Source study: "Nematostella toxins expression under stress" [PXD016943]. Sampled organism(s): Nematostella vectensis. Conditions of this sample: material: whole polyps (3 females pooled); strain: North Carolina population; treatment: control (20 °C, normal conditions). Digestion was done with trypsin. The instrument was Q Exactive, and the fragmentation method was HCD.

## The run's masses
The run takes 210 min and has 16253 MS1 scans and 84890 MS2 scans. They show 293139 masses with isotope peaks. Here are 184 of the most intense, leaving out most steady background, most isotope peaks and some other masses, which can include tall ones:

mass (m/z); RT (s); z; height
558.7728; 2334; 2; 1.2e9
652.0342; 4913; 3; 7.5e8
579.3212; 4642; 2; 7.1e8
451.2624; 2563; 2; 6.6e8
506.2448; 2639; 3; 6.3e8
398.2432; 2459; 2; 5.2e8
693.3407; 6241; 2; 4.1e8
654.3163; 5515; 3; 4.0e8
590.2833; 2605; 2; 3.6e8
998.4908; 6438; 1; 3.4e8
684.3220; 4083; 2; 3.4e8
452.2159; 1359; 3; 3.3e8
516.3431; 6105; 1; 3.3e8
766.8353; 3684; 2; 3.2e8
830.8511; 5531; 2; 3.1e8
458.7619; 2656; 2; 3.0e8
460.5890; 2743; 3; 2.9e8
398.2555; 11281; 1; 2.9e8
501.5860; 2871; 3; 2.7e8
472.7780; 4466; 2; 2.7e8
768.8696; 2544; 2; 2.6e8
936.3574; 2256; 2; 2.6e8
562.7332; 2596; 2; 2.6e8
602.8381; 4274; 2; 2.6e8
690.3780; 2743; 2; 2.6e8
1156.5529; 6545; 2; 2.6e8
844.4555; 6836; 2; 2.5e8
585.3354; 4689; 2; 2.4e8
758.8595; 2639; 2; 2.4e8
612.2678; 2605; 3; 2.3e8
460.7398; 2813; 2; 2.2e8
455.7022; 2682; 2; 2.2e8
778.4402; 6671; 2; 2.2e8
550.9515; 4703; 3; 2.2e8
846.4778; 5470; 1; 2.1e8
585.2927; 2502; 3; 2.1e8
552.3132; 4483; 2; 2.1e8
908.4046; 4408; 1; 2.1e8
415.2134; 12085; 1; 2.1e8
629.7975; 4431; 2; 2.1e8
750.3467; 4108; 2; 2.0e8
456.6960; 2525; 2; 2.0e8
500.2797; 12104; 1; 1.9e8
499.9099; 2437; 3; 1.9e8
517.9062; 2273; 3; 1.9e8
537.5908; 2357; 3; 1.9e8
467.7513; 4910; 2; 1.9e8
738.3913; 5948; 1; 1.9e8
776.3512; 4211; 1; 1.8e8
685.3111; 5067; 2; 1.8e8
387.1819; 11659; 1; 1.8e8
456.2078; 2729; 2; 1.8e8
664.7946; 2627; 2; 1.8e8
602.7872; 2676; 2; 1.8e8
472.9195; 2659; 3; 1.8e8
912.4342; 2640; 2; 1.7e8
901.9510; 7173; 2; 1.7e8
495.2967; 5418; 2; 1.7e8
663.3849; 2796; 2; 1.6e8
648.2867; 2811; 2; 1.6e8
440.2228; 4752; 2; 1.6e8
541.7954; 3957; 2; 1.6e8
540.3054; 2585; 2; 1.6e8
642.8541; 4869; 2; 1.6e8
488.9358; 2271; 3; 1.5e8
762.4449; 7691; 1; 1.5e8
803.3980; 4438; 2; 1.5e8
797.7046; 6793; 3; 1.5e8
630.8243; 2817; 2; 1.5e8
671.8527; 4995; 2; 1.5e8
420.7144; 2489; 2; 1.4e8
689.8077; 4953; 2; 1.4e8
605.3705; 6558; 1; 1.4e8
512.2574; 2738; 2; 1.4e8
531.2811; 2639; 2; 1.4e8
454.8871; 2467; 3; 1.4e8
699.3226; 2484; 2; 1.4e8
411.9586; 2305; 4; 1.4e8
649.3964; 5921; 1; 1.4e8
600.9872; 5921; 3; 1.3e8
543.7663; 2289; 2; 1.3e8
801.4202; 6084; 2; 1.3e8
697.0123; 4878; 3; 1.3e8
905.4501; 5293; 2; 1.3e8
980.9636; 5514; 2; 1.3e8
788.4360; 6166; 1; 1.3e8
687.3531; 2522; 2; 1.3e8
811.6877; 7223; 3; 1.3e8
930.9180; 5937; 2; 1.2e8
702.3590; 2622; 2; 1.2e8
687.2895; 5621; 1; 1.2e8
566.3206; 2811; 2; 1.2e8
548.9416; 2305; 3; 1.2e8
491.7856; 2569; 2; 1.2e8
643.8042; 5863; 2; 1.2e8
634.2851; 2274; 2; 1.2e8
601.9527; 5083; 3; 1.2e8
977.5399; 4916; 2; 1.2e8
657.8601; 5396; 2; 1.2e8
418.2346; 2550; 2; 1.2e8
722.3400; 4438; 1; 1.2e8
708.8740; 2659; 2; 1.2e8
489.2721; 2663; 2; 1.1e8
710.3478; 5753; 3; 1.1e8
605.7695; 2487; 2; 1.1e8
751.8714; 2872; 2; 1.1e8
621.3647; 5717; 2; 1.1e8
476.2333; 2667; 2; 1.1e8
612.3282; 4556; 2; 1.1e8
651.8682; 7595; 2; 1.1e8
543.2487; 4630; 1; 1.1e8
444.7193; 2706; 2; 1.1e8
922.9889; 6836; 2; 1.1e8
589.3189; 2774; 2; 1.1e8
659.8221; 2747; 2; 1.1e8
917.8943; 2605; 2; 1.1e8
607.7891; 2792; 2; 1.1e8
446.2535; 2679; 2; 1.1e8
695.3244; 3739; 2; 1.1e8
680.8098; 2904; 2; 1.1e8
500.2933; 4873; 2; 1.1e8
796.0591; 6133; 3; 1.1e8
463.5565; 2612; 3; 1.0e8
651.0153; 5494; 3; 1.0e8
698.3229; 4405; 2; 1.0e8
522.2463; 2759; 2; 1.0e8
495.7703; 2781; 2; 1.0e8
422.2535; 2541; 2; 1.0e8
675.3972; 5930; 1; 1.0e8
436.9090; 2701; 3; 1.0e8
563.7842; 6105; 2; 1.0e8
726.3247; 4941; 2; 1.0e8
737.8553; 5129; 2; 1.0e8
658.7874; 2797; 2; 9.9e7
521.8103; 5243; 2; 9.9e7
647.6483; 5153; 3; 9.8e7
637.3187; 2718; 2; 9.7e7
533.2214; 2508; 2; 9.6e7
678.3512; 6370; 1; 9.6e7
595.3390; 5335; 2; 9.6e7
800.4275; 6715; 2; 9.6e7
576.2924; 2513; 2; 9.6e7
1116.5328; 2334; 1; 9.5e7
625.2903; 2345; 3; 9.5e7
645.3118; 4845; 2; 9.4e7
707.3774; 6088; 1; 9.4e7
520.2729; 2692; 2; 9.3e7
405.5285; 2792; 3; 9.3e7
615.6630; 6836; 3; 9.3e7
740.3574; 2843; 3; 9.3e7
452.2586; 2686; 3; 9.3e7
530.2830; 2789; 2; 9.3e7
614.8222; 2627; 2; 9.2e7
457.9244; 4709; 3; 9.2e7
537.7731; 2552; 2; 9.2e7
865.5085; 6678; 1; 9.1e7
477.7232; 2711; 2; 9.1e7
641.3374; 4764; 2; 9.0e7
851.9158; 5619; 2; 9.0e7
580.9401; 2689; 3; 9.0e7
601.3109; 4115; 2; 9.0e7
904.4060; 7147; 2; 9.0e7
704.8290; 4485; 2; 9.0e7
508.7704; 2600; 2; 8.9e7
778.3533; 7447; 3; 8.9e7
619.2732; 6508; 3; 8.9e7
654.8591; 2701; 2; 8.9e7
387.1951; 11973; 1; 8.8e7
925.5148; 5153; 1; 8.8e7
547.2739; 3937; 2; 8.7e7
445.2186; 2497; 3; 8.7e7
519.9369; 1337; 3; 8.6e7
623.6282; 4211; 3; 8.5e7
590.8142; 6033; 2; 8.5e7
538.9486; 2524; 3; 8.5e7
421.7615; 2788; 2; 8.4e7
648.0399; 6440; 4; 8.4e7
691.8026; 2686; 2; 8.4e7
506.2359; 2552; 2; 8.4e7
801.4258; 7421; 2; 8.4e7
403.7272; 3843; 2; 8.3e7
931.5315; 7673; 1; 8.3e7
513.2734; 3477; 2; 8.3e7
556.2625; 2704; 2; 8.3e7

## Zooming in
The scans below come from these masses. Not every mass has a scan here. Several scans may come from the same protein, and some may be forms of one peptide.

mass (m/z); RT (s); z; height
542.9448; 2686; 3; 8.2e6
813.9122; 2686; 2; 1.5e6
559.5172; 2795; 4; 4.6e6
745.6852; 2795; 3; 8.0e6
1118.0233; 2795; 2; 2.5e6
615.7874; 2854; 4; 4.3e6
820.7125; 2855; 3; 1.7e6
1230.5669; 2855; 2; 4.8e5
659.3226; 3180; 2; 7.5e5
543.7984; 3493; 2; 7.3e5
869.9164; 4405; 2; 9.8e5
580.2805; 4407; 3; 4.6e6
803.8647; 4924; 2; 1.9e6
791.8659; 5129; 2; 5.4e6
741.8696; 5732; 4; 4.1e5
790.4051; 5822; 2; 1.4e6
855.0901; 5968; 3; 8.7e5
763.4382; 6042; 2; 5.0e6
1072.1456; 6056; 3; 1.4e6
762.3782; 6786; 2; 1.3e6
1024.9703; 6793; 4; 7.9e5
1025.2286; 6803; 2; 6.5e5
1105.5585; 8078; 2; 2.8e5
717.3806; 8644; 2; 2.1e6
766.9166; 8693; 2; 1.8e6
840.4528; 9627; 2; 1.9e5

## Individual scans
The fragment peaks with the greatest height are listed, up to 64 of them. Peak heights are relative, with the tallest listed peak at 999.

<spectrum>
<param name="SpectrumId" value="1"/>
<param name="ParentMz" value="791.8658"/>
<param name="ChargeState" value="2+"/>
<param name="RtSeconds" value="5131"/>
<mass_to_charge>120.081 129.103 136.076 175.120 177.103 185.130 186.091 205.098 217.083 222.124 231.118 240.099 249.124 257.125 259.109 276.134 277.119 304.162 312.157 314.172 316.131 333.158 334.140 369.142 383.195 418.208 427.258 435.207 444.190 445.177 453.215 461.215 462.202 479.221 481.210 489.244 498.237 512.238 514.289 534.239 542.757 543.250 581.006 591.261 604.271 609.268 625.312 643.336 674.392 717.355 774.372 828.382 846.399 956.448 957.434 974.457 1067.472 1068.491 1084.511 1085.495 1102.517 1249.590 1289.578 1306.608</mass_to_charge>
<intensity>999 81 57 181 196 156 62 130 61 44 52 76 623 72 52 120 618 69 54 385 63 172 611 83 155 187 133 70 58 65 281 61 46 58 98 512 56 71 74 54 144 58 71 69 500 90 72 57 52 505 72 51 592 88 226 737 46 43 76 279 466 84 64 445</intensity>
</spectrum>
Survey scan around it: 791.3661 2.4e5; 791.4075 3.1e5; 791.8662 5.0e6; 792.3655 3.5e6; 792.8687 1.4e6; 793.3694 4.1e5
Peak labels:
175.120,y1 +R
304.162,y2 +E
418.208,y3 +N
489.244,y4 +A
604.271,y5 +D
717.355,y6 +L
846.399,y7 +E
974.457,y8 +Q
1102.517,y9 +Q
1249.590,y10 +F
1306.608,y11 +G
277.119,b2 +FE
334.140,b3 +G
481.210,b4 +F
609.268,b5 +Q
828.382,y7-18
956.448,y8-18
957.434,y8-17
479.221,y8-17^2
1084.511,y9-18
1085.495,y9-17
542.757,y9-18^2
543.250,y9-17^2
1289.578,y11-17
259.109,b2-18
316.131,b3-18
591.261,b5-18
249.124,a2
453.215,a4
177.103,int. GF-28
205.098,int. GF
257.125,int. QQ
276.134,int. FQ
333.158,int. GFQ
461.215,int. GFQQ
462.202,int. EGFQ
120.081,immonium F
Potential peptides:
1. FEGFQQELDANER (confidence 99%)
From: Spectrin beta chain (NEMVEDRAFT_v1g165235, A7S1C0)

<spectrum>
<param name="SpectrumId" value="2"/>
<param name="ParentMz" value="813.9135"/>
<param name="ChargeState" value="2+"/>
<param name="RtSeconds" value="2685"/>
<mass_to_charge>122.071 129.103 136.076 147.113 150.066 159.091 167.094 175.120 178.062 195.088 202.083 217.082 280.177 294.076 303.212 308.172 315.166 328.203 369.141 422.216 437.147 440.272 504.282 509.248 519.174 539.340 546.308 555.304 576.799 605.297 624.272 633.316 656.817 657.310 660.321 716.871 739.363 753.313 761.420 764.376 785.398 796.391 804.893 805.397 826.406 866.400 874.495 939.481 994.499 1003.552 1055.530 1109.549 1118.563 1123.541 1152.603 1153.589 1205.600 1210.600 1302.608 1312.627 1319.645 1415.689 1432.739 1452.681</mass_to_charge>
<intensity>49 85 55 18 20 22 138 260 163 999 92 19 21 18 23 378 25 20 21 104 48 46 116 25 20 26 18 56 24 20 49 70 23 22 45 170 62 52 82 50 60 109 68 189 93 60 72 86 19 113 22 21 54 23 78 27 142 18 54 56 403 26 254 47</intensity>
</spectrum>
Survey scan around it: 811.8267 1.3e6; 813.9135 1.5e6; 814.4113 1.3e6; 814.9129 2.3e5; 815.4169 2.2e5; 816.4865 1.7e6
Peak labels:
175.120,y1 +R
504.282,y4 +TID
633.316,y5 +E
761.420,y6 +K
874.495,y7 +I
1003.552,y8 +E
1118.563,y9 +D
1205.600,y10 +S
1319.645,y11 +N
660.321,y11^2
1432.739,y12 +I
716.871,y12^2
785.398,y13^2 +H
195.088,b2 +GH
308.172,b3 +I
422.216,b4 +N
509.248,b5 +S
624.272,b6 +D
753.313,b7 +E
866.400,b8 +I
994.499,b9 +K
1123.541,b10 +E
1452.681,b13 +TID
1302.608,y11-17
1415.689,y12-17
167.094,a2
280.177,a3
804.893,precursor-18^2
805.397,precursor-17^2
202.083,int. NS
315.166,int. INS
Potential peptides:
1. GHINSDEIKETIDR (confidence 99%)
From: Spectrin beta chain (NEMVEDRAFT_v1g165235, A7S1C0)

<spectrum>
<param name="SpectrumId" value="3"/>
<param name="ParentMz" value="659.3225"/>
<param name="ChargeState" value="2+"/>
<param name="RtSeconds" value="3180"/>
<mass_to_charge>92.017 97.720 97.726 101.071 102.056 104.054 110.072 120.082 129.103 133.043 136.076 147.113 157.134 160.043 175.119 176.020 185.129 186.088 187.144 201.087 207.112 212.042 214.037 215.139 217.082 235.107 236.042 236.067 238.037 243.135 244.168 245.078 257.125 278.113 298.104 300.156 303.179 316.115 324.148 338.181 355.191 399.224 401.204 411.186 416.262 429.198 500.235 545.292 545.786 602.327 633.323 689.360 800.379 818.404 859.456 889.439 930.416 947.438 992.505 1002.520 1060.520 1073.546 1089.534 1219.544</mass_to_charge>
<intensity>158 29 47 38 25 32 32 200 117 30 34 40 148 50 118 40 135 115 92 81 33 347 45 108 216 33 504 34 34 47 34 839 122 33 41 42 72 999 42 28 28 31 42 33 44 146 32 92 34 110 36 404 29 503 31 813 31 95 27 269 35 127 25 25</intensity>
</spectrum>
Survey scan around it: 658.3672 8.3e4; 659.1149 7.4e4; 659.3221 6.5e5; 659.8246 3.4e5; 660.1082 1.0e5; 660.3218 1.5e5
Peak labels:
175.119,y1 +R
303.179,y2 +Q
416.262,y3 +L
602.327,y5 +GE
689.360,y6 +S
818.404,y7 +E
889.439,y8 +A
1002.520,y9 +L
245.078,b2 +DE
316.115,b3 +A
429.198,b4 +L
500.235,b5 +A
298.104,b3-18
411.186,b4-18
217.082,a2
401.204,a4
157.134,int. AL-28
185.129,int. AL
201.087,int. EA
215.139,int. EL-28
243.135,int. EL
300.156,int. GEL
101.071,immonium Q
102.056,immonium E
Potential peptides:
1. DEALAESGELQR (confidence 99%)
From: Spectrin beta chain (NEMVEDRAFT_v1g165235, A7S1C0)

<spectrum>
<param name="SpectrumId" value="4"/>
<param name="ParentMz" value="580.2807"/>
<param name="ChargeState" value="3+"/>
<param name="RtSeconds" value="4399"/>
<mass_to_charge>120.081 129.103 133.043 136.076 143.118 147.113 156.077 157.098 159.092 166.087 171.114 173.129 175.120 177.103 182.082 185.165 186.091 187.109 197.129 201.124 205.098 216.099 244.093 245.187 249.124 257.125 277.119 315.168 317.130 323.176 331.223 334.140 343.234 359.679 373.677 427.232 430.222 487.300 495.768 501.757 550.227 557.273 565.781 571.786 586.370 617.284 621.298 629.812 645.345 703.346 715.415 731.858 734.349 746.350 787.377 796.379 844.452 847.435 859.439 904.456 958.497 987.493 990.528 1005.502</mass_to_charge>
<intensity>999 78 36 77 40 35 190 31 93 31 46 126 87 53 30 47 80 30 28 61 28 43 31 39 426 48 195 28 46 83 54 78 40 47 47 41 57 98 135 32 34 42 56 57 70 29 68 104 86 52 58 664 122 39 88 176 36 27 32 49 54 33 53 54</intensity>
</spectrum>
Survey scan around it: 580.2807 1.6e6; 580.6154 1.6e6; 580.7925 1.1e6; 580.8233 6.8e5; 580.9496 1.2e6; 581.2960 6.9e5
Compared with scan 1, the neutral mass is about 156.10 Da heavier. Recurring here: that scan's b2, b3 and y1. Moved by the same mass: that scan's y4 to 645.345 (y5 here).
Peak labels:
175.120,y1 +R
331.223,y2 +R
645.345,y5 +ANE
323.176,y5^2
501.757,y8^2 +ELD
565.781,y9^2 +Q
629.812,y10^2 +Q
703.346,y11^2 +F
731.858,y12^2 +G
796.379,y13^2 +E
277.119,b2 +FE
334.140,b3 +G
621.298,y10-17^2
787.377,y13-18^2
249.124,a2
177.103,int. GF-28
205.098,int. GF
216.099,int. NE-28
244.093,int. NE
257.125,int. QQ
120.081,immonium F
Potential peptides:
1. FEGFQQELDANERR (confidence 99%)
From: Spectrin beta chain (NEMVEDRAFT_v1g165235, A7S1C0)

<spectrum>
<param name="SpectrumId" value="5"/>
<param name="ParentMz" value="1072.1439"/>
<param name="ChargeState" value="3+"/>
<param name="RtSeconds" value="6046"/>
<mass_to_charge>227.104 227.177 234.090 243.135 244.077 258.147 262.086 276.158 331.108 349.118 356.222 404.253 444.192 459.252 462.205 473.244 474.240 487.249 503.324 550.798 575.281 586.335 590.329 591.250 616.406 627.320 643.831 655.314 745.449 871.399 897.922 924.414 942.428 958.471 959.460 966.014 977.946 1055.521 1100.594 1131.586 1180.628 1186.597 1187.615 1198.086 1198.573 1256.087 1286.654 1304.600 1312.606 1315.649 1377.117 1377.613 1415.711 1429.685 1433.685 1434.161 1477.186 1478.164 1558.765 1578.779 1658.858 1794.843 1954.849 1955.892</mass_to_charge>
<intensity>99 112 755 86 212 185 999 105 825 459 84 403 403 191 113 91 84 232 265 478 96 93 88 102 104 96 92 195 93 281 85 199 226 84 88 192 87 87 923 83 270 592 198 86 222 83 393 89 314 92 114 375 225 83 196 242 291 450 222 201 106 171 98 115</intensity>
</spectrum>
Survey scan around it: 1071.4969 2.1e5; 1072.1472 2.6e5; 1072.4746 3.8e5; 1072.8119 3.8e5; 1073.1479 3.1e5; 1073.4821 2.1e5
Peak labels:
276.158,y2 +EK
404.253,y3 +K
503.324,y4 +V
616.406,y5 +I
745.449,y6 +E
1100.594,y9 +PEE
550.798,y9^2
1286.654,y11 +GE
643.831,y11^2
1415.711,y12 +E
1578.779,y13 +Y
1794.843,y15 +SE
897.922,y15^2
1954.849,y16 +C(+57.02)
977.946,y16^2
1312.606,y22^2
1377.117,y23^2 +E
1433.685,y24^2 +L
1477.186,y25^2 +S
262.086,b2 +C(+57.02)T
349.118,b3 +S
462.205,b4 +L
591.250,b5 +E
258.147,y2-18
244.077,b2-18
331.108,b3-18
444.192,b4-18
234.090,a2
227.104,int. EP
243.135,int. LE
Potential peptides:
1. C(+57.02)TSLENDAQQLC(+57.02)SEYEGEPEEEIVKEK (confidence 99%)
From: Spectrin beta chain (NEMVEDRAFT_v1g165235, A7S1C0)

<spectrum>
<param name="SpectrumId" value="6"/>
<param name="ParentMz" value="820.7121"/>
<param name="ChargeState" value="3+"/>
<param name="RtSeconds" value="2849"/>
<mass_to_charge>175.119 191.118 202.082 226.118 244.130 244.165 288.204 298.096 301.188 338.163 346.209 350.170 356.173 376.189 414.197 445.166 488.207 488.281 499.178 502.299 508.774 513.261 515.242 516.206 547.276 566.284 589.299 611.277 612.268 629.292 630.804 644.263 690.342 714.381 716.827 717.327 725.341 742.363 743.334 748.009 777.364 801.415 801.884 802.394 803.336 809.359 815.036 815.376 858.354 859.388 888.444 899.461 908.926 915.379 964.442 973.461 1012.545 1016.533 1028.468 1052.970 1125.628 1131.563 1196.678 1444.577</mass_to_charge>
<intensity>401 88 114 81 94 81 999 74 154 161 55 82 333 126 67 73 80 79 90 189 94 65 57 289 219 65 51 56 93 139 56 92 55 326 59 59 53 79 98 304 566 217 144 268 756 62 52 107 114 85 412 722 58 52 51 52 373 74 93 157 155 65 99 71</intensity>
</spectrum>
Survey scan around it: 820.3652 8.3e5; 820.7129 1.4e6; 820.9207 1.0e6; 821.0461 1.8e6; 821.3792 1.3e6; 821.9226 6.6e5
Peak labels:
175.119,y1 +R
488.281,y4 +VVD
714.381,y6 +PE
801.415,y7 +S
888.444,y8 +S
1016.533,y9 +K
508.774,y9^2
1131.563,y10 +D
566.284,y10^2
630.804,y11^2 +E
716.827,y13^2 +GD
801.884,y15^2 +GL
859.388,y16^2 +D
908.926,y17^2 +V
1052.970,y19^2 +C(+57.02)Q
748.009,y20^3 +H
356.173,b3 +AFH
516.206,b4 +C(+57.02)
644.263,b5 +Q
743.334,b6 +V
858.354,b7 +D
915.379,b8 +G
1028.468,b9 +L
1444.577,b13
964.442,y18-17^2
338.163,b3-18
191.118,a2
488.207,a4
815.036,precursor-17^3
445.166,int. FHC(+57.02)
717.327,y13^2+i
815.376,precursor-17^3+i
Potential peptides:
1. AFHC(+57.02)QVDGLGDEDKSSPEVVDR (confidence 99%)
From: Spectrin beta chain (NEMVEDRAFT_v1g165235, A7S1C0)

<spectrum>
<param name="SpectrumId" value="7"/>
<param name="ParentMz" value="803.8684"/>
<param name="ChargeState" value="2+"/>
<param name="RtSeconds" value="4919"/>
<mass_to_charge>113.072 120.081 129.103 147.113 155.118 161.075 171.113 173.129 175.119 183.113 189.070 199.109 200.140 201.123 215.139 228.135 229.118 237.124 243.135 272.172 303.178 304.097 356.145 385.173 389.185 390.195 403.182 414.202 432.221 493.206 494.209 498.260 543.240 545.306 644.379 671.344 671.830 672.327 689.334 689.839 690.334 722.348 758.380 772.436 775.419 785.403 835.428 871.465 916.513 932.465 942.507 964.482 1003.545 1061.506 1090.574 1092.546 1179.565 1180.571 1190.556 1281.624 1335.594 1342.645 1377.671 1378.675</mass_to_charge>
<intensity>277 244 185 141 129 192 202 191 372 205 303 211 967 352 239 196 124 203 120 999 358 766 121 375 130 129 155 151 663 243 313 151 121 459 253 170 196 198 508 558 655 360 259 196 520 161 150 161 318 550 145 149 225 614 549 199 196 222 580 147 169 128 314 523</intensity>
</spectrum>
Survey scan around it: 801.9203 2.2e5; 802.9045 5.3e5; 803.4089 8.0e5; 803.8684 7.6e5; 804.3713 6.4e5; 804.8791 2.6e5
Peak labels:
175.119,y1 +R
303.178,y2 +Q
432.221,y3 +E
545.306,y4 +I
644.379,y5 +V
772.436,y6 +Q
932.465,y7 +C(+57.02)
1061.506,y8 +E
1190.556,y9 +E
189.070,b2 +GM
304.097,b3 +D
161.075,a2
Potential peptides:
1. GMDLEEC(+57.02)QVIEQR (confidence 99%)
From: Spectrin beta chain (NEMVEDRAFT_v1g165235, A7S1C0)
Likely interfering peptide: TYPDGMALSPDGVQR, charge 2, m/z 803.89; its peaks: y7 758.380, y8 871.465, y9 942.507, y13 1342.645

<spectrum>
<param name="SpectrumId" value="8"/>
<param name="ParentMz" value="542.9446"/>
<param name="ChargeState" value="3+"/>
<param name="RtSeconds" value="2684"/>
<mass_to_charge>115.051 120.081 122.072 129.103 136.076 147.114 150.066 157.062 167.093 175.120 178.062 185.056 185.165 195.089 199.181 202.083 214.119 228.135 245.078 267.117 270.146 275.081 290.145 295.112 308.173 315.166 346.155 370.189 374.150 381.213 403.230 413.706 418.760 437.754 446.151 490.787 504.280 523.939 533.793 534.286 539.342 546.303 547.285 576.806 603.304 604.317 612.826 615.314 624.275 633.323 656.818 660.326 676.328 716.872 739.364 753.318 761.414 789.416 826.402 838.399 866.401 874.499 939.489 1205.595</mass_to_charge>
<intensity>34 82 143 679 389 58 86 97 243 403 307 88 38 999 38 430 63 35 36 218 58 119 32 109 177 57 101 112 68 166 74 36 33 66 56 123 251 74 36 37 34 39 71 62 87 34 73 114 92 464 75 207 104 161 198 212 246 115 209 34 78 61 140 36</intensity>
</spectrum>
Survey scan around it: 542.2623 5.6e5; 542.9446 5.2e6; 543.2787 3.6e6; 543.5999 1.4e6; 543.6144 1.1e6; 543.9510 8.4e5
Same neutral mass as scan 2, in a different charge state and at about the same time. The peaks in common include that scan's y1, y4, y5, y6, y7, y10, y11^2 and y12^2.
Peak labels:
175.120,y1 +R
290.145,y2 +D
403.230,y3 +I
504.280,y4 +T
633.323,y5 +E
761.414,y6 +K
381.213,y6^2
874.499,y7 +I
437.754,y7^2
1205.595,y10 +SDE
603.304,y10^2
660.326,y11^2 +N
716.872,y12^2 +I
523.939,y13^3 +H
195.089,b2 +GH
308.173,b3 +I
624.275,b6 +NSD
753.318,b7 +E
866.401,b8 +I
615.314,y5-18
167.093,a2
202.083,int. NS
228.135,int. IN
245.078,int. DE
315.166,int. INS
446.151,int. NSDE
Potential peptides:
1. GHINSDEIKETIDR (confidence 99%)
From: Spectrin beta chain (NEMVEDRAFT_v1g165235, A7S1C0)

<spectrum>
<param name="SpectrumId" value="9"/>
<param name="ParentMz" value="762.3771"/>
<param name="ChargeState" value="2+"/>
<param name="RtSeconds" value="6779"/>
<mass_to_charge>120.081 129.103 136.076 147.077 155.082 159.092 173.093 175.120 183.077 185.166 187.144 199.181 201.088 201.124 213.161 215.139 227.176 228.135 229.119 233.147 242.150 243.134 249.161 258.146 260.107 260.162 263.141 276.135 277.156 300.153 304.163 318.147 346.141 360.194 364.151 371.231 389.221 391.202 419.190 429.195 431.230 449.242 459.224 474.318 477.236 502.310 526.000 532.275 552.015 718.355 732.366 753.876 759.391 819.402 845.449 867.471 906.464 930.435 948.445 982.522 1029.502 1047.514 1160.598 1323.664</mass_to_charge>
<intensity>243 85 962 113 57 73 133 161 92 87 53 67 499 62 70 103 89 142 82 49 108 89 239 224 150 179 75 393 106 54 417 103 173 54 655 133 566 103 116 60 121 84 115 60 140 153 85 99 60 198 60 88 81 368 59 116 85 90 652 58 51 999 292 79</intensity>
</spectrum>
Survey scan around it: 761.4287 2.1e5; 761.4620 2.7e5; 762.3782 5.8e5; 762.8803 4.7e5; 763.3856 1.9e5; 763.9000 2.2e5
Peak labels:
175.120,y1 +R
304.163,y2 +E
419.190,y3 +D
532.275,y4 +I
718.355,y5 +W
819.402,y6 +T
948.445,y7 +E
1047.514,y8 +V
1160.598,y9 +I
1323.664,y10 +Y
201.088,b2 +EA
364.151,b3 +Y
477.236,b4 +I
930.435,y7-18
1029.502,y8-18
183.077,b2-18
346.141,b3-18
459.224,b4-18
173.093,a2
449.242,a4
185.166,int. IV-28
201.124,int. VE-28
213.161,int. IV
229.119,int. VE
249.161,int. YI-28
277.156,int. YI
136.076,immonium Y
159.092,immonium W
Potential peptides:
1. EAYIVETWIDER (confidence 99%)
From: Spectrin beta chain (NEMVEDRAFT_v1g165235, A7S1C0)

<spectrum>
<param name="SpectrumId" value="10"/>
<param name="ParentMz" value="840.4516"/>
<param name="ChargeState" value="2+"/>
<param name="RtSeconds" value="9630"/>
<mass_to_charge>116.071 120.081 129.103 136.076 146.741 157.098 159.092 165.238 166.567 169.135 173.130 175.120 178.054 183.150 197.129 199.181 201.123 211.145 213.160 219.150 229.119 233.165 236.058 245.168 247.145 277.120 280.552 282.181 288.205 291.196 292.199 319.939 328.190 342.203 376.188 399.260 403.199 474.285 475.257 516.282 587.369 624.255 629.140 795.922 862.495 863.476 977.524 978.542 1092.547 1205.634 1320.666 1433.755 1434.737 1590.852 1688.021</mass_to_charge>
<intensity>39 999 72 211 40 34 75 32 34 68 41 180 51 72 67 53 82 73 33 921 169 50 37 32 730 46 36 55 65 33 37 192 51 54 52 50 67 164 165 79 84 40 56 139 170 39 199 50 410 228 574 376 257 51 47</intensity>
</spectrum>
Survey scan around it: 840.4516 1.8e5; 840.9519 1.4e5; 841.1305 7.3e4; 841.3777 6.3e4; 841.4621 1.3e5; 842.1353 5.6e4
Peak labels:
175.120,y1 +R
288.205,y2 +L
474.285,y3 +W
587.369,y4 +I
862.495,y6 +FQ
977.524,y7 +D
1092.547,y8 +D
1205.634,y9 +L
1320.666,y10 +D
1433.755,y11 +I
247.145,b2 +FV
475.257,b4 +ID
219.150,a2
201.123,int. ID-28
213.160,int. VI
229.119,int. ID
328.190,int. VID
342.203,int. IDL
120.081,immonium F
159.092,immonium W
Potential peptides:
1. FVIDLDDFQIWLR (confidence 99%)
From: Spectrin beta chain (NEMVEDRAFT_v1g165235, A7S1C0)

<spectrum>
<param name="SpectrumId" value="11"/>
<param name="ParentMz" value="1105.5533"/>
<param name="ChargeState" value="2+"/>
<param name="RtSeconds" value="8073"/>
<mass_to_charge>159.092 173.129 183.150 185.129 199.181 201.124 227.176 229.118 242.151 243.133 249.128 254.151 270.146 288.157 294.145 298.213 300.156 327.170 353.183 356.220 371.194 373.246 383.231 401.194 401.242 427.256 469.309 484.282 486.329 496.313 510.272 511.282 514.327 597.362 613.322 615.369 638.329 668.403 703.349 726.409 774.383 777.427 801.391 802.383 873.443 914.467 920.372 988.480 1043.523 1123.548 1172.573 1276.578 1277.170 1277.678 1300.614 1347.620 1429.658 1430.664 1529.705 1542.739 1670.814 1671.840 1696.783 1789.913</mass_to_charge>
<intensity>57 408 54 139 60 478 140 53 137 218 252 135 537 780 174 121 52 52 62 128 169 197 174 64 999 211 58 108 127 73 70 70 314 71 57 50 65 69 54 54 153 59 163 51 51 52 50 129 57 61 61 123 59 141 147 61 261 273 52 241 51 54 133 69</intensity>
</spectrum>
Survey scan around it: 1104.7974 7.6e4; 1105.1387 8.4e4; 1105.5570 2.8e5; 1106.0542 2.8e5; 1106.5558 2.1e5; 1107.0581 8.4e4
Peak labels:
249.128,y2 +VM
777.427,y7
1123.548,y10 +TNM
1696.783,y15
288.157,b3 +SSL
401.242,b4 +L
514.327,b5 +I
615.369,b6 +T
873.443,b8 +EE
988.480,b9 +D
1789.913,b16
270.146,b3-18
383.231,b4-18
496.313,b5-18
597.362,b6-18
726.409,b7-18
373.246,a4
486.329,a5
300.156,int. DLA
Potential peptides:
1. SSLLITEEDVTNMKDLATVM (confidence 99%)
From: Spectrin beta chain (NEMVEDRAFT_v1g165235, A7S1C0)

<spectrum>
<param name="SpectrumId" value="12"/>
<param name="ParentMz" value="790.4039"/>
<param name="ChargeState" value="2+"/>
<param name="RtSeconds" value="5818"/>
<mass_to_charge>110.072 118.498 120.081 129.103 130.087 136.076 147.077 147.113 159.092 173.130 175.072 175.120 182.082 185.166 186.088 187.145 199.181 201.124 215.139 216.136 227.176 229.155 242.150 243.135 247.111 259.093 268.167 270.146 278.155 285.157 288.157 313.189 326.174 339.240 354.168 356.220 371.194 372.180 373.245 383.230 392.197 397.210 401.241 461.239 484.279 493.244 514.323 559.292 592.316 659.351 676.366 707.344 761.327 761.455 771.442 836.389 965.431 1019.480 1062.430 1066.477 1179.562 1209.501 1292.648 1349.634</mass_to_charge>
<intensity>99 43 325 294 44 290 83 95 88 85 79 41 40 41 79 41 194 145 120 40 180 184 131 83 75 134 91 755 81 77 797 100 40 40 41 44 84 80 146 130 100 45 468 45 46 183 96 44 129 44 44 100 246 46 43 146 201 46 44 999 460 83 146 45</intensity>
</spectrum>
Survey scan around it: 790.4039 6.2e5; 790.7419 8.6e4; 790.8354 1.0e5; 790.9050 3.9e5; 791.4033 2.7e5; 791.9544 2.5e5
Relative to scan 11, the neutral mass is about 630.30 Da lighter. Shared peaks include that scan's b3, b4 and b5. Shifted by that mass: scan 11's y10 to 493.244 (y4 here), y15 to 1066.477 (y9 here).
Peak labels:
147.113,y1 +K
278.155,y2 +M
392.197,y3 +N
493.244,y4 +T
592.316,y5 +V
707.344,y6 +D
836.389,y7 +E
965.431,y8 +E
1066.477,y9 +T
1179.562,y10 +I
1292.648,y11 +L
175.072,b2 +SS
288.157,b3 +L
401.241,b4 +L
514.323,b5 +I
129.103,y1-18
130.087,y1-17
270.146,b3-18
383.230,b4-18
147.077,a2
373.245,a4
173.130,int. SL-28
187.145,int. IT-28
199.181,int. LL-28
201.124,int. SL
215.139,int. IT
227.176,int. LL
259.093,int. EE
Potential peptides:
1. SSLLITEEDVTNMK (confidence 99%)
From: Spectrin beta chain (NEMVEDRAFT_v1g165235, A7S1C0)

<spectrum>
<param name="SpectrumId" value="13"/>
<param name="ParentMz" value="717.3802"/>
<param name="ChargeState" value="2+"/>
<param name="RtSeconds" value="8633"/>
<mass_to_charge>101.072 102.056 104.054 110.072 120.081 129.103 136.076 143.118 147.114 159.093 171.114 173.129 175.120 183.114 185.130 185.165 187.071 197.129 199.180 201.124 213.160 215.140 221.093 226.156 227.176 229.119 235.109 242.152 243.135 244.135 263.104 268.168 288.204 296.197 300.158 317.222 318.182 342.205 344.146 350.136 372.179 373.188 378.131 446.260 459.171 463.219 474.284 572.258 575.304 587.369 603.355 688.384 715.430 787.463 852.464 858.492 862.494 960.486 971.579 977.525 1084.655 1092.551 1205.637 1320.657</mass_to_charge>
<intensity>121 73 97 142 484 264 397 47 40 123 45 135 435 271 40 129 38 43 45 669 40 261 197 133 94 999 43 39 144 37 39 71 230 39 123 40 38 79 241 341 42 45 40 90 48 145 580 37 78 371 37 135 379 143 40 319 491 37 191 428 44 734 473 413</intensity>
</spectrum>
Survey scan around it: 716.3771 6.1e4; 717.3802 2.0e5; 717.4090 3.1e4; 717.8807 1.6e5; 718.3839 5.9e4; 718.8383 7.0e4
Compared with scan 10, this peptide measures about 246.14 Da lighter. The peaks in common include that scan's y2, y3, y4, y6, y7, y8, y9 and y10. Moved by the same mass: scan 10's b4 to 229.119 (b2 here).
Peak labels:
175.120,y1 +R
288.204,y2 +L
474.284,y3 +W
587.369,y4 +I
715.430,y5 +Q
862.494,y6 +F
977.525,y7 +D
1092.551,y8 +D
1205.637,y9 +L
1320.657,y10 +D
229.119,b2 +ID
342.205,b3 +L
572.258,b5 +DD
201.124,a2
235.109,int. DF-28
242.152,int. QI
263.104,int. DF
344.146,int. DLD
378.131,int. DDF
459.171,int. DLDD
575.304,int. FQIW
101.072,immonium Q
120.081,immonium F
159.093,immonium W
Potential peptides:
1. IDLDDFQIWLR (confidence 99%)
From: Spectrin beta chain (NEMVEDRAFT_v1g165235, A7S1C0)

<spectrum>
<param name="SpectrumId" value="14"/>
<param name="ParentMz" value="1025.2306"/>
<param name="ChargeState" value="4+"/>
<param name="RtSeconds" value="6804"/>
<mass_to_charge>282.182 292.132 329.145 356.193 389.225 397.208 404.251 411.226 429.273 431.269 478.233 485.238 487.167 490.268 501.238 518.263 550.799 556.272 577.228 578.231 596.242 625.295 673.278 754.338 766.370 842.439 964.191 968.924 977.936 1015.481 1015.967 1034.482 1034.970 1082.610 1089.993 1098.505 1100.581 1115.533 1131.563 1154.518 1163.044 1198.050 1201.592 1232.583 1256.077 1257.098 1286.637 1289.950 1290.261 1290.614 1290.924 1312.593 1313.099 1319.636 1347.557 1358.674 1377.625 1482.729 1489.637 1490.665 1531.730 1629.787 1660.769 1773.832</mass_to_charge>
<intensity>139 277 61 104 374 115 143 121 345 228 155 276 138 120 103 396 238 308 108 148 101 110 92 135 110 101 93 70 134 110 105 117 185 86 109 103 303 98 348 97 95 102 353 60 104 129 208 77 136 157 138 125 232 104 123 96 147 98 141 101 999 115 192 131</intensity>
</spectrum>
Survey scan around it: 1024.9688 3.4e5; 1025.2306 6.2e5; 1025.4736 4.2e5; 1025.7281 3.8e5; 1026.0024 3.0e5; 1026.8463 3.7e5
Peak labels:
404.251,y3 +KEK
1100.581,y9
550.799,y9^2
1286.637,y11 +GE
977.936,y16^2
1034.482,y17^2 +L
1098.505,y18^2 +Q
1198.050,y20^2 +AQ
1312.593,y22^2 +ND
397.208,b4
968.924,y16-18^2
1089.993,y18-17^2
1489.637,b26-18^2
1313.099,y22^2+i
Potential peptides:
1. DLPALEDKC(+57.02)TSLENDAQQLC(+57.02)SEYEGEPEEEIVKEK isolated at M+2 (confidence 85%)
From: Spectrin beta chain (NEMVEDRAFT_v1g165235, A7S1C0)

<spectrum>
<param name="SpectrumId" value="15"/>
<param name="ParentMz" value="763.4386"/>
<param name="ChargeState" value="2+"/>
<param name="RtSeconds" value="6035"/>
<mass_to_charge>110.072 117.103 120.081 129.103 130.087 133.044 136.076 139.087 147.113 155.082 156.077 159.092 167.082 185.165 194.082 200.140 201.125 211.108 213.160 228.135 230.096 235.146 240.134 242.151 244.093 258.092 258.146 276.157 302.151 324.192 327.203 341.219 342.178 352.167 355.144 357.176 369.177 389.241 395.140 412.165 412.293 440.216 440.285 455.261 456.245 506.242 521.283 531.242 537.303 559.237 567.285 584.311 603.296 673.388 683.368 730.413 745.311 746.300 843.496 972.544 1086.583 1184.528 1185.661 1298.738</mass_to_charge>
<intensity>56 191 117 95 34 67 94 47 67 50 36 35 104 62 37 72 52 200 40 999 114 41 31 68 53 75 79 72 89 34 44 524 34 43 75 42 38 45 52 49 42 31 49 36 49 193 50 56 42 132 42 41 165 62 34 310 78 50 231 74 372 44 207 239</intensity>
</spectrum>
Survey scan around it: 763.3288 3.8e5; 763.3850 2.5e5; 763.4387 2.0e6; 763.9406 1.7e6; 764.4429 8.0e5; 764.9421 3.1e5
Peak labels:
147.113,y1 +K
276.157,y2 +E
389.241,y3 +I
673.388,y6 +GNL
730.413,y7 +G
843.496,y8 +L
972.544,y9 +E
1086.583,y10 +N
1185.661,y11 +V
1298.738,y12 +L
228.135,b2 +VQ
341.219,b3 +L
440.285,b4 +V
683.368,b6 +NE
129.103,y1-18
130.087,y1-17
258.146,y2-18
211.108,b2-17
324.192,b3-17
537.303,b5-17
200.140,a2
412.293,a4
185.165,int. LV-28
213.160,int. LV
242.151,int. QL
244.093,int. NE
327.203,int. LVN
342.178,int. LGGN
357.176,int. NEL
455.261,int. QLVN
456.245,int. LVNE
Potential peptides:
1. VQLVNELGGNLIEK (confidence 99%)
From: Spectrin beta chain (NEMVEDRAFT_v1g165235, A7S1C0)

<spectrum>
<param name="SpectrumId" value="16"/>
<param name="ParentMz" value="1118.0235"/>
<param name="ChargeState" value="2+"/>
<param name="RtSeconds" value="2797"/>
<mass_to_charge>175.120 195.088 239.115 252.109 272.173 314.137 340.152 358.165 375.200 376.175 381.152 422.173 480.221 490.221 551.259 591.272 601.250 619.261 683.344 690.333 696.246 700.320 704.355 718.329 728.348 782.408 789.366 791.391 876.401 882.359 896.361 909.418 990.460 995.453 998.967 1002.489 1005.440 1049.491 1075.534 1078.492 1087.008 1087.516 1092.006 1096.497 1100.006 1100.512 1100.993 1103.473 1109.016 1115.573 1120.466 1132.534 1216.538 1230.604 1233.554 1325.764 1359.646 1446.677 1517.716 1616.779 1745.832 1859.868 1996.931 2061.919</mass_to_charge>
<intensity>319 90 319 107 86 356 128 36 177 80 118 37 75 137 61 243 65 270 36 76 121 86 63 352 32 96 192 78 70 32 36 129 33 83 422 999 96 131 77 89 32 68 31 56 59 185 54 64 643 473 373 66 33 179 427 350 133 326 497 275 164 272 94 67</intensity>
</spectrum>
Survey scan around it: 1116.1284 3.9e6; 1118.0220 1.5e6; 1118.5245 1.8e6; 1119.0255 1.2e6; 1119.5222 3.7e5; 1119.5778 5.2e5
Peak labels:
175.120,y1 +R
375.200,y3 +AE
591.272,y5 +SE
704.355,y6 +L
791.391,y7 +S
1002.489,y9 +PN
1115.573,y10 +I
1230.604,y11 +D
1359.646,y12 +E
1446.677,y13 +S
1517.716,y14 +A
1616.779,y15 +V
1745.832,y16 +E
1859.868,y17 +N
1996.931,y18 +H
998.967,y18^2
1049.491,y19^2 +T
239.115,b2 +HT
376.175,b3 +H
490.221,b4 +N
619.261,b5 +E
718.329,b6 +V
789.366,b7 +A
876.401,b8 +S
1005.440,b9 +E
1120.466,b10 +D
1233.554,b11 +I
990.460,y18-17^2
358.165,b3-18
601.250,b5-18
700.320,b6-18
1216.538,b11-17
690.333,a6
1109.016,precursor-18^2
252.109,int. HN
381.152,int. HNE
480.221,int. HNEV
Potential peptides:
1. HTHNEVASEDIPNSLSEAER (confidence 99%)
From: Spectrin beta chain (NEMVEDRAFT_v1g165235, A7S1C0)

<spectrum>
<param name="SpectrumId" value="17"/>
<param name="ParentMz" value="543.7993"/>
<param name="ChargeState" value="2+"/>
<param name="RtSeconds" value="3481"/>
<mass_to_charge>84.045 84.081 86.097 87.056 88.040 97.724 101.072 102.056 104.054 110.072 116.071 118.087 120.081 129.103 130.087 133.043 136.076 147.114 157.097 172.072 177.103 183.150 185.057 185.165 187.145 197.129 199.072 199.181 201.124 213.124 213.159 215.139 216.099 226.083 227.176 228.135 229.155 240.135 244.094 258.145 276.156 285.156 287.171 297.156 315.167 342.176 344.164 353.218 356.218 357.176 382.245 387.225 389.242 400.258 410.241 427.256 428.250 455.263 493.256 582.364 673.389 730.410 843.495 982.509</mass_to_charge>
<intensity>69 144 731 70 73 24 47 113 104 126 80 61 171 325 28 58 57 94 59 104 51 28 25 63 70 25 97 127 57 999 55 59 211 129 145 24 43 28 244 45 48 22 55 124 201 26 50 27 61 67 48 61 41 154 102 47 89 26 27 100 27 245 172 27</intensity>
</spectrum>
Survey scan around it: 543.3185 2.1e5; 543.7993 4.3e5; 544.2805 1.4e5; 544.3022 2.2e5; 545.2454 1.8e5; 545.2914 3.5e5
Against scan 15, the neutral mass is about 439.28 Da lighter. The peaks in common include scan 15's y1, y2, y3, y6, y7 and y8. Shifted by that mass: that scan's b6 to 244.094 (b2 here).
Peak labels:
147.114,y1 +K
276.156,y2 +E
389.242,y3 +I
673.389,y6 +GNL
730.410,y7 +G
843.495,y8 +L
244.094,b2 +NE
357.176,b3 +L
129.103,y1-18
130.087,y1-17
258.145,y2-18
226.083,b2-18
87.056,a1
216.099,a2
228.135,int. LGG
285.156,int. GNL
342.176,int. LGGN
356.218,int. LIE
84.045,immonium E-18
84.081,immonium K-17
86.097,immonium L/I
102.056,immonium E
Potential peptides:
1. NELGGNLIEK (confidence 99%)
From: Spectrin beta chain (NEMVEDRAFT_v1g165235, A7S1C0)

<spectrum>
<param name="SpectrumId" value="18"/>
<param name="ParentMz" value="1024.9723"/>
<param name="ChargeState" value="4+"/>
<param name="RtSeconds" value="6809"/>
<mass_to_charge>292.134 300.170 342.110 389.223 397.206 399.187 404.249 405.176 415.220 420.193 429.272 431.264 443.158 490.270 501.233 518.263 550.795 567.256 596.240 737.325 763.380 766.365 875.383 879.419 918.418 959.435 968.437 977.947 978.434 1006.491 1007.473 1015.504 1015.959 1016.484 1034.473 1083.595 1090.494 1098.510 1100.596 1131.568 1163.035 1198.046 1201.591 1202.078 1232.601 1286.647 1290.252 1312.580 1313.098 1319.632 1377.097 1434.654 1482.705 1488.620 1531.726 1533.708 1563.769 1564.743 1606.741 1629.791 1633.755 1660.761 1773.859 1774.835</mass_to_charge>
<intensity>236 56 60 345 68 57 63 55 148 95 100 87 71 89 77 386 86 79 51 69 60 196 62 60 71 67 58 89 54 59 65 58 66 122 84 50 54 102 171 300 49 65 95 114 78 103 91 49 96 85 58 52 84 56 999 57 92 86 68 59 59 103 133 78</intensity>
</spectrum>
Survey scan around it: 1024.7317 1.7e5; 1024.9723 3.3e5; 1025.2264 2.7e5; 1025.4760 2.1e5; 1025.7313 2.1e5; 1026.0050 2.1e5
Peak labels:
404.249,y3 +KEK
1100.596,y9
550.795,y9^2
1286.647,y11 +GE
977.947,y16^2
1034.473,y17^2 +L
1098.510,y18^2 +Q
1198.046,y20^2 +AQ
1312.580,y22^2 +ND
875.383,y22^3
1377.097,y23^2 +E
918.418,y23^3
397.206,b4
Potential peptides:
1. DLPALEDKC(+57.02)TSLENDAQQLC(+57.02)SEYEGEPEEEIVKEK isolated at M+1 (confidence 35%)
2. DLPALEDKC(+57.02)TSLEN(+0.98)DAQQLC(+57.02)SEYEGEPEEEIVKEK (confidence 25%)
3. DLPALEDKC(+57.02)TSLENDAQ(+0.98)QLC(+57.02)SEYEGEPEEEIVKEK (confidence 5%)
From: Spectrin beta chain (NEMVEDRAFT_v1g165235, A7S1C0), if the peptide is right

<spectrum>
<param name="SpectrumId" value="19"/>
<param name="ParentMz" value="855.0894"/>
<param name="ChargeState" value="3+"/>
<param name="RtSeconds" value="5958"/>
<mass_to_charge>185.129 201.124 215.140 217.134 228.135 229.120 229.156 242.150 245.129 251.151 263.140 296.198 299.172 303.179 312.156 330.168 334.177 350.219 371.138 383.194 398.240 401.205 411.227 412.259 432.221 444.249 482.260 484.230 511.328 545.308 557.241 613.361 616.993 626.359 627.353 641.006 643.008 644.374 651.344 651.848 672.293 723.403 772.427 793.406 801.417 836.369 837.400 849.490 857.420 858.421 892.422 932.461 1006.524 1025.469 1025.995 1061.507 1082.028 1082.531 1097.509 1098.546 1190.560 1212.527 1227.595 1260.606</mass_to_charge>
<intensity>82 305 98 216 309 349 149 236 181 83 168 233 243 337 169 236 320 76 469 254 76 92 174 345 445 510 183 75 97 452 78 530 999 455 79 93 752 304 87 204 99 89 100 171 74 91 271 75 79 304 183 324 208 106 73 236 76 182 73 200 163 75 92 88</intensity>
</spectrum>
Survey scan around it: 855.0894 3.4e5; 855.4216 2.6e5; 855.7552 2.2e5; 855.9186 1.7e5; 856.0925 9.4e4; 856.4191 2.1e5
Relative to scan 7, this peptide measures about 956.52 Da heavier. The peaks in common include scan 7's y2, y3, y4, y5, y6, y7, y8 and y9. Moved by the same mass: scan 7's b3 to 1260.606 (b12 here).
Peak labels:
303.179,y2 +QR
432.221,y3 +E
545.308,y4 +I
644.374,y5 +V
772.427,y6 +Q
932.461,y7 +C(+57.02)
1061.507,y8 +E
1190.560,y9 +E
1025.469,y17^2
1082.028,y18^2 +L
229.120,b2 +LD
330.168,b3 +T
401.205,b4 +A
1260.606,b12
626.359,y5-18
627.353,y5-17
312.156,b3-18
383.194,b4-18
201.124,a2
444.249,int. TVDK
1082.531,y18^2+i
Potential peptides:
1. LDTALTVDKGMDLEEC(+57.02)QVIEQR (confidence 99%)
From: Spectrin beta chain (NEMVEDRAFT_v1g165235, A7S1C0)

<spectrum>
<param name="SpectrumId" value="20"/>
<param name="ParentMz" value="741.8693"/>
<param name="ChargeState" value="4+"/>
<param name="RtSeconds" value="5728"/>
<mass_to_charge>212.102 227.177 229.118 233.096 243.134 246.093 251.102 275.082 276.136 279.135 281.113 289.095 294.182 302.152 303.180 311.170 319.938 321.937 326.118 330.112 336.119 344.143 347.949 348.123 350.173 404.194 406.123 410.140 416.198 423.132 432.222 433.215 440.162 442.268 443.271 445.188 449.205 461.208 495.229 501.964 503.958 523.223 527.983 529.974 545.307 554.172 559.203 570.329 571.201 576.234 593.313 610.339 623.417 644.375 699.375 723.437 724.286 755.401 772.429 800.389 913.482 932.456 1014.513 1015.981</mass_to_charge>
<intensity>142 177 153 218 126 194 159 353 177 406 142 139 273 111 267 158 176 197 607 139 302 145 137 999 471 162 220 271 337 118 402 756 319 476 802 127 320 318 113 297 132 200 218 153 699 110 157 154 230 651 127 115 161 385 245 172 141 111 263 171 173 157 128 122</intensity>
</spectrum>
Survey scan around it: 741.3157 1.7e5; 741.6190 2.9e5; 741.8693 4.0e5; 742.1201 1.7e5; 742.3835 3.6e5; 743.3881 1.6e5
Peak labels:
303.180,y2 +QR
432.222,y3 +E
545.307,y4 +I
644.375,y5 +V
772.429,y6 +Q
932.456,y7 +C(+57.02)
800.389,b7
913.482,b8 +L
1014.513,b9 +T
1015.981,b18^2
755.401,y6-17
Potential peptides:
1. ENRLDTALTVDKGMDLEEC(+57.02)QVIEQR isolated at M+2 (confidence 90%)
From: Spectrin beta chain (NEMVEDRAFT_v1g165235, A7S1C0)

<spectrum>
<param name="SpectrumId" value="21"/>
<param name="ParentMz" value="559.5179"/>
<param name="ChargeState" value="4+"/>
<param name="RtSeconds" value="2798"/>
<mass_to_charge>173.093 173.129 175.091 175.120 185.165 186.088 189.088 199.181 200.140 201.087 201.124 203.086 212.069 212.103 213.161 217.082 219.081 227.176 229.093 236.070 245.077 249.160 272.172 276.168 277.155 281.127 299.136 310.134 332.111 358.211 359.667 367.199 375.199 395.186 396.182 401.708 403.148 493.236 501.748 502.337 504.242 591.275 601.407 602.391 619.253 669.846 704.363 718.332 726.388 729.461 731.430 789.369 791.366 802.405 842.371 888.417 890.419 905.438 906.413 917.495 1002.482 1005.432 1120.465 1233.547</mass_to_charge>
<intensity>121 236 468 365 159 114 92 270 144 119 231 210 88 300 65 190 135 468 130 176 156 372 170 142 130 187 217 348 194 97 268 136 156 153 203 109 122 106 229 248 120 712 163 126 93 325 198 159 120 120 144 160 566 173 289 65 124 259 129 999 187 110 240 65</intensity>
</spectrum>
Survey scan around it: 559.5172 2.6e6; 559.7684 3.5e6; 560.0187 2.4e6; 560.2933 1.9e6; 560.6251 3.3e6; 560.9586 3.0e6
The same neutral mass as scan 16, at another charge and at about the same time. Shared peaks include scan 16's b9, b10, b11, y1, y3, y5, y6 and y9.
Peak labels:
175.120,y1 +R
375.199,y3 +AE
504.242,y4 +E
591.275,y5 +S
704.363,y6 +L
905.438,y8 +NS
1002.482,y9 +P
501.748,y9^2
619.253,b5
310.134,b5^2
718.332,b6 +V
359.667,b6^2
789.369,b7 +A
395.186,b7^2
1005.432,b9 +SE
1120.465,b10 +D
1233.547,b11 +I
888.417,y8-17
493.236,y9-17^2
281.127,int. PNS-18
299.136,int. PNS
332.111,int. SED
403.148,int. ASED
Potential peptides:
1. HTHNEVASEDIPNSLSEAER (confidence 99%)
From: Spectrin beta chain (NEMVEDRAFT_v1g165235, A7S1C0)

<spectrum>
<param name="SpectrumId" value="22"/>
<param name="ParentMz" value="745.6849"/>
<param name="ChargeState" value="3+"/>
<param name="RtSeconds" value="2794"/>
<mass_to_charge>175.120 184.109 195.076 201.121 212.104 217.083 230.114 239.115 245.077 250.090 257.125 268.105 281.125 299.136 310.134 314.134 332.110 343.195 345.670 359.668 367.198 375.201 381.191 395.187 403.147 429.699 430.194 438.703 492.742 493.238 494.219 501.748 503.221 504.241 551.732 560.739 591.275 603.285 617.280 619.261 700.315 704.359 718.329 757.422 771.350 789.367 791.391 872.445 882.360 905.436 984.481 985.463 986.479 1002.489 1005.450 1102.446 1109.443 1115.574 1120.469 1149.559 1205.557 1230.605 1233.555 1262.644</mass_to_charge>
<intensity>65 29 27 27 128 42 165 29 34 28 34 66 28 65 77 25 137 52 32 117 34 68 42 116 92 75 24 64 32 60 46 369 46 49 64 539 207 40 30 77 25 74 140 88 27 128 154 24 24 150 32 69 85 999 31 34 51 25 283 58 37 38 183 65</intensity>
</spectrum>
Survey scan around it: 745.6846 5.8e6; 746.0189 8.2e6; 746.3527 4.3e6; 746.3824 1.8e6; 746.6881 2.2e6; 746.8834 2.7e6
Same neutral mass as scan 16, at another charge and at about the same time. The peaks in common include that scan's y1, y3, y5, y6, y7, y9, y10 and y11.
Peak labels:
175.120,y1 +R
375.201,y3 +AE
504.241,y4 +E
591.275,y5 +S
704.359,y6 +L
791.391,y7 +S
905.436,y8 +N
1002.489,y9 +P
501.748,y9^2
1115.574,y10 +I
1230.605,y11 +D
239.115,b2 +HT
619.261,b5 +HNE
310.134,b5^2
718.329,b6 +V
359.668,b6^2
789.367,b7 +A
395.187,b7^2
438.703,b8^2 +S
1005.450,b9 +E
503.221,b9^2
1120.469,b10 +D
560.739,b10^2
1233.555,b11 +I
617.280,b11^2
984.481,y9-18
985.463,y9-17
492.742,y9-18^2
493.238,y9-17^2
700.315,b6-18
771.350,b7-18
429.699,b8-18^2
430.194,b8-17^2
494.219,b9-18^2
551.732,b10-18^2
1205.557,a11
184.109,int. PN-28
212.104,int. PN
217.083,int. SE
245.077,int. ED
281.125,int. PNS-18
299.136,int. PNS
332.110,int. SED
403.147,int. ASED
Potential peptides:
1. HTHNEVASEDIPNSLSEAER (confidence 99%)
From: Spectrin beta chain (NEMVEDRAFT_v1g165235, A7S1C0)

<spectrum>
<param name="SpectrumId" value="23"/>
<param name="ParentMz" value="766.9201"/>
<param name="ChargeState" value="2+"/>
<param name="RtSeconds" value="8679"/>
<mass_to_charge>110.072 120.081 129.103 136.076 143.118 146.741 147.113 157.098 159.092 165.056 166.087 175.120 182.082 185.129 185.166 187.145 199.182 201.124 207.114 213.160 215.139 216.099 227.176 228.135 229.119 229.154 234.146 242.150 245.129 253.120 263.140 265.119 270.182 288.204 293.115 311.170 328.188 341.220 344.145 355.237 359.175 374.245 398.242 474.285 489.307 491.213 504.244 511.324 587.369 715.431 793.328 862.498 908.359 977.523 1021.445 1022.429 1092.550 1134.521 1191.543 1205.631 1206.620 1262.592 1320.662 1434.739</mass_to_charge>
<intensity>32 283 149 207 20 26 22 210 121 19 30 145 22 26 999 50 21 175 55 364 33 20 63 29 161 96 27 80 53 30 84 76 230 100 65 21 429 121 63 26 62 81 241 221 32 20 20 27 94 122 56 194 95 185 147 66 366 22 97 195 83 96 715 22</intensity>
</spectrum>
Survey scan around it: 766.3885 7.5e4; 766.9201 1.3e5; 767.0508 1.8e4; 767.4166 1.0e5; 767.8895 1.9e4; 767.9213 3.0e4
Compared with scan 13, this peptide measures about 99.08 Da heavier. The peaks in common include that scan's y3, y4, y5, y6, y7, y8, y9 and y10.
Peak labels:
175.120,y1 +R
288.204,y2 +L
474.285,y3 +W
587.369,y4 +I
715.431,y5 +Q
862.498,y6 +F
977.523,y7 +D
1092.550,y8 +D
1205.631,y9 +L
1320.662,y10 +D
213.160,b2 +VI
328.188,b3 +D
185.166,a2
201.124,int. ID-28
229.119,int. ID
242.150,int. QI
344.145,int. DLD
491.213,int. LDDF
504.244,int. DFQI
120.081,immonium F
159.092,immonium W
Potential peptides:
1. VIDLDDFQIWLR (confidence 90%)
From: Spectrin beta chain (NEMVEDRAFT_v1g165235, A7S1C0)

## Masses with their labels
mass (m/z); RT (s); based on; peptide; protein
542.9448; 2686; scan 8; GHINSDEIKETIDR; Spectrin beta chain (A7S1C0)
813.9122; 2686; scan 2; GHINSDEIKETIDR; Spectrin beta chain (A7S1C0)
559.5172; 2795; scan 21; HTHNEVASEDIPNSLSEAER; Spectrin beta chain (A7S1C0)
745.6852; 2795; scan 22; HTHNEVASEDIPNSLSEAER; Spectrin beta chain (A7S1C0)
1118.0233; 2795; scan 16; HTHNEVASEDIPNSLSEAER; Spectrin beta chain (A7S1C0)
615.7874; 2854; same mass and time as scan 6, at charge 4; AFHC(+57.02)QVDGLGDEDKSSPEVVDR; Spectrin beta chain (A7S1C0)
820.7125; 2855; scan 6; AFHC(+57.02)QVDGLGDEDKSSPEVVDR; Spectrin beta chain (A7S1C0)
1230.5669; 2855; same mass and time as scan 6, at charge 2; AFHC(+57.02)QVDGLGDEDKSSPEVVDR; Spectrin beta chain (A7S1C0)
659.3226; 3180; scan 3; DEALAESGELQR; Spectrin beta chain (A7S1C0)
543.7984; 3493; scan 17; NELGGNLIEK; Spectrin beta chain (A7S1C0)
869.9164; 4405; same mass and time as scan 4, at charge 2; FEGFQQELDANERR; Spectrin beta chain (A7S1C0)
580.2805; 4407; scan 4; FEGFQQELDANERR; Spectrin beta chain (A7S1C0)
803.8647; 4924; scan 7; GMDLEEC(+57.02)QVIEQR; Spectrin beta chain (A7S1C0)
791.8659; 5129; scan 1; FEGFQQELDANER; Spectrin beta chain (A7S1C0)
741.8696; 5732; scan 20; ENRLDTALTVDKGMDLEEC(+57.02)QVIEQR isolated at M+2; Spectrin beta chain (A7S1C0)
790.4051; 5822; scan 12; SSLLITEEDVTNMK; Spectrin beta chain (A7S1C0)
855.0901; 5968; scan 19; LDTALTVDKGMDLEEC(+57.02)QVIEQR; Spectrin beta chain (A7S1C0)
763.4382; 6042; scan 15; VQLVNELGGNLIEK; Spectrin beta chain (A7S1C0)
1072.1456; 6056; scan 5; C(+57.02)TSLENDAQQLC(+57.02)SEYEGEPEEEIVKEK; Spectrin beta chain (A7S1C0)
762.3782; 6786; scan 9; EAYIVETWIDER; Spectrin beta chain (A7S1C0)
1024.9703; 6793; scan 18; DLPALEDKC(+57.02)TSLENDAQQLC(+57.02)SEYEGEPEEEIVKEK isolated at M+1 (only a guess); Spectrin beta chain (A7S1C0), if the peptide is right
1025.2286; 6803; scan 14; DLPALEDKC(+57.02)TSLENDAQQLC(+57.02)SEYEGEPEEEIVKEK isolated at M+2; Spectrin beta chain (A7S1C0)
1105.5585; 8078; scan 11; SSLLITEEDVTNMKDLATVM; Spectrin beta chain (A7S1C0)
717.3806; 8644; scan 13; IDLDDFQIWLR; Spectrin beta chain (A7S1C0)
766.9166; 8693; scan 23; VIDLDDFQIWLR; Spectrin beta chain (A7S1C0)
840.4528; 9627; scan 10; FVIDLDDFQIWLR; Spectrin beta chain (A7S1C0)

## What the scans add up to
- Scans 1, 2, 3, 4, 5, 6, 7, 8, 9, 10, 11, 12, 13, 14, 15, 16, 17, 19, 20, 21, 22 and 23: 19 peptides of Spectrin beta chain (NEMVEDRAFT_v1g165235, A7S1C0). These scans cover residues 775-796, 830-908, 951-970, 982-1016 and 1035-1079 of its 2297 residues. Scan 18 may belong here too.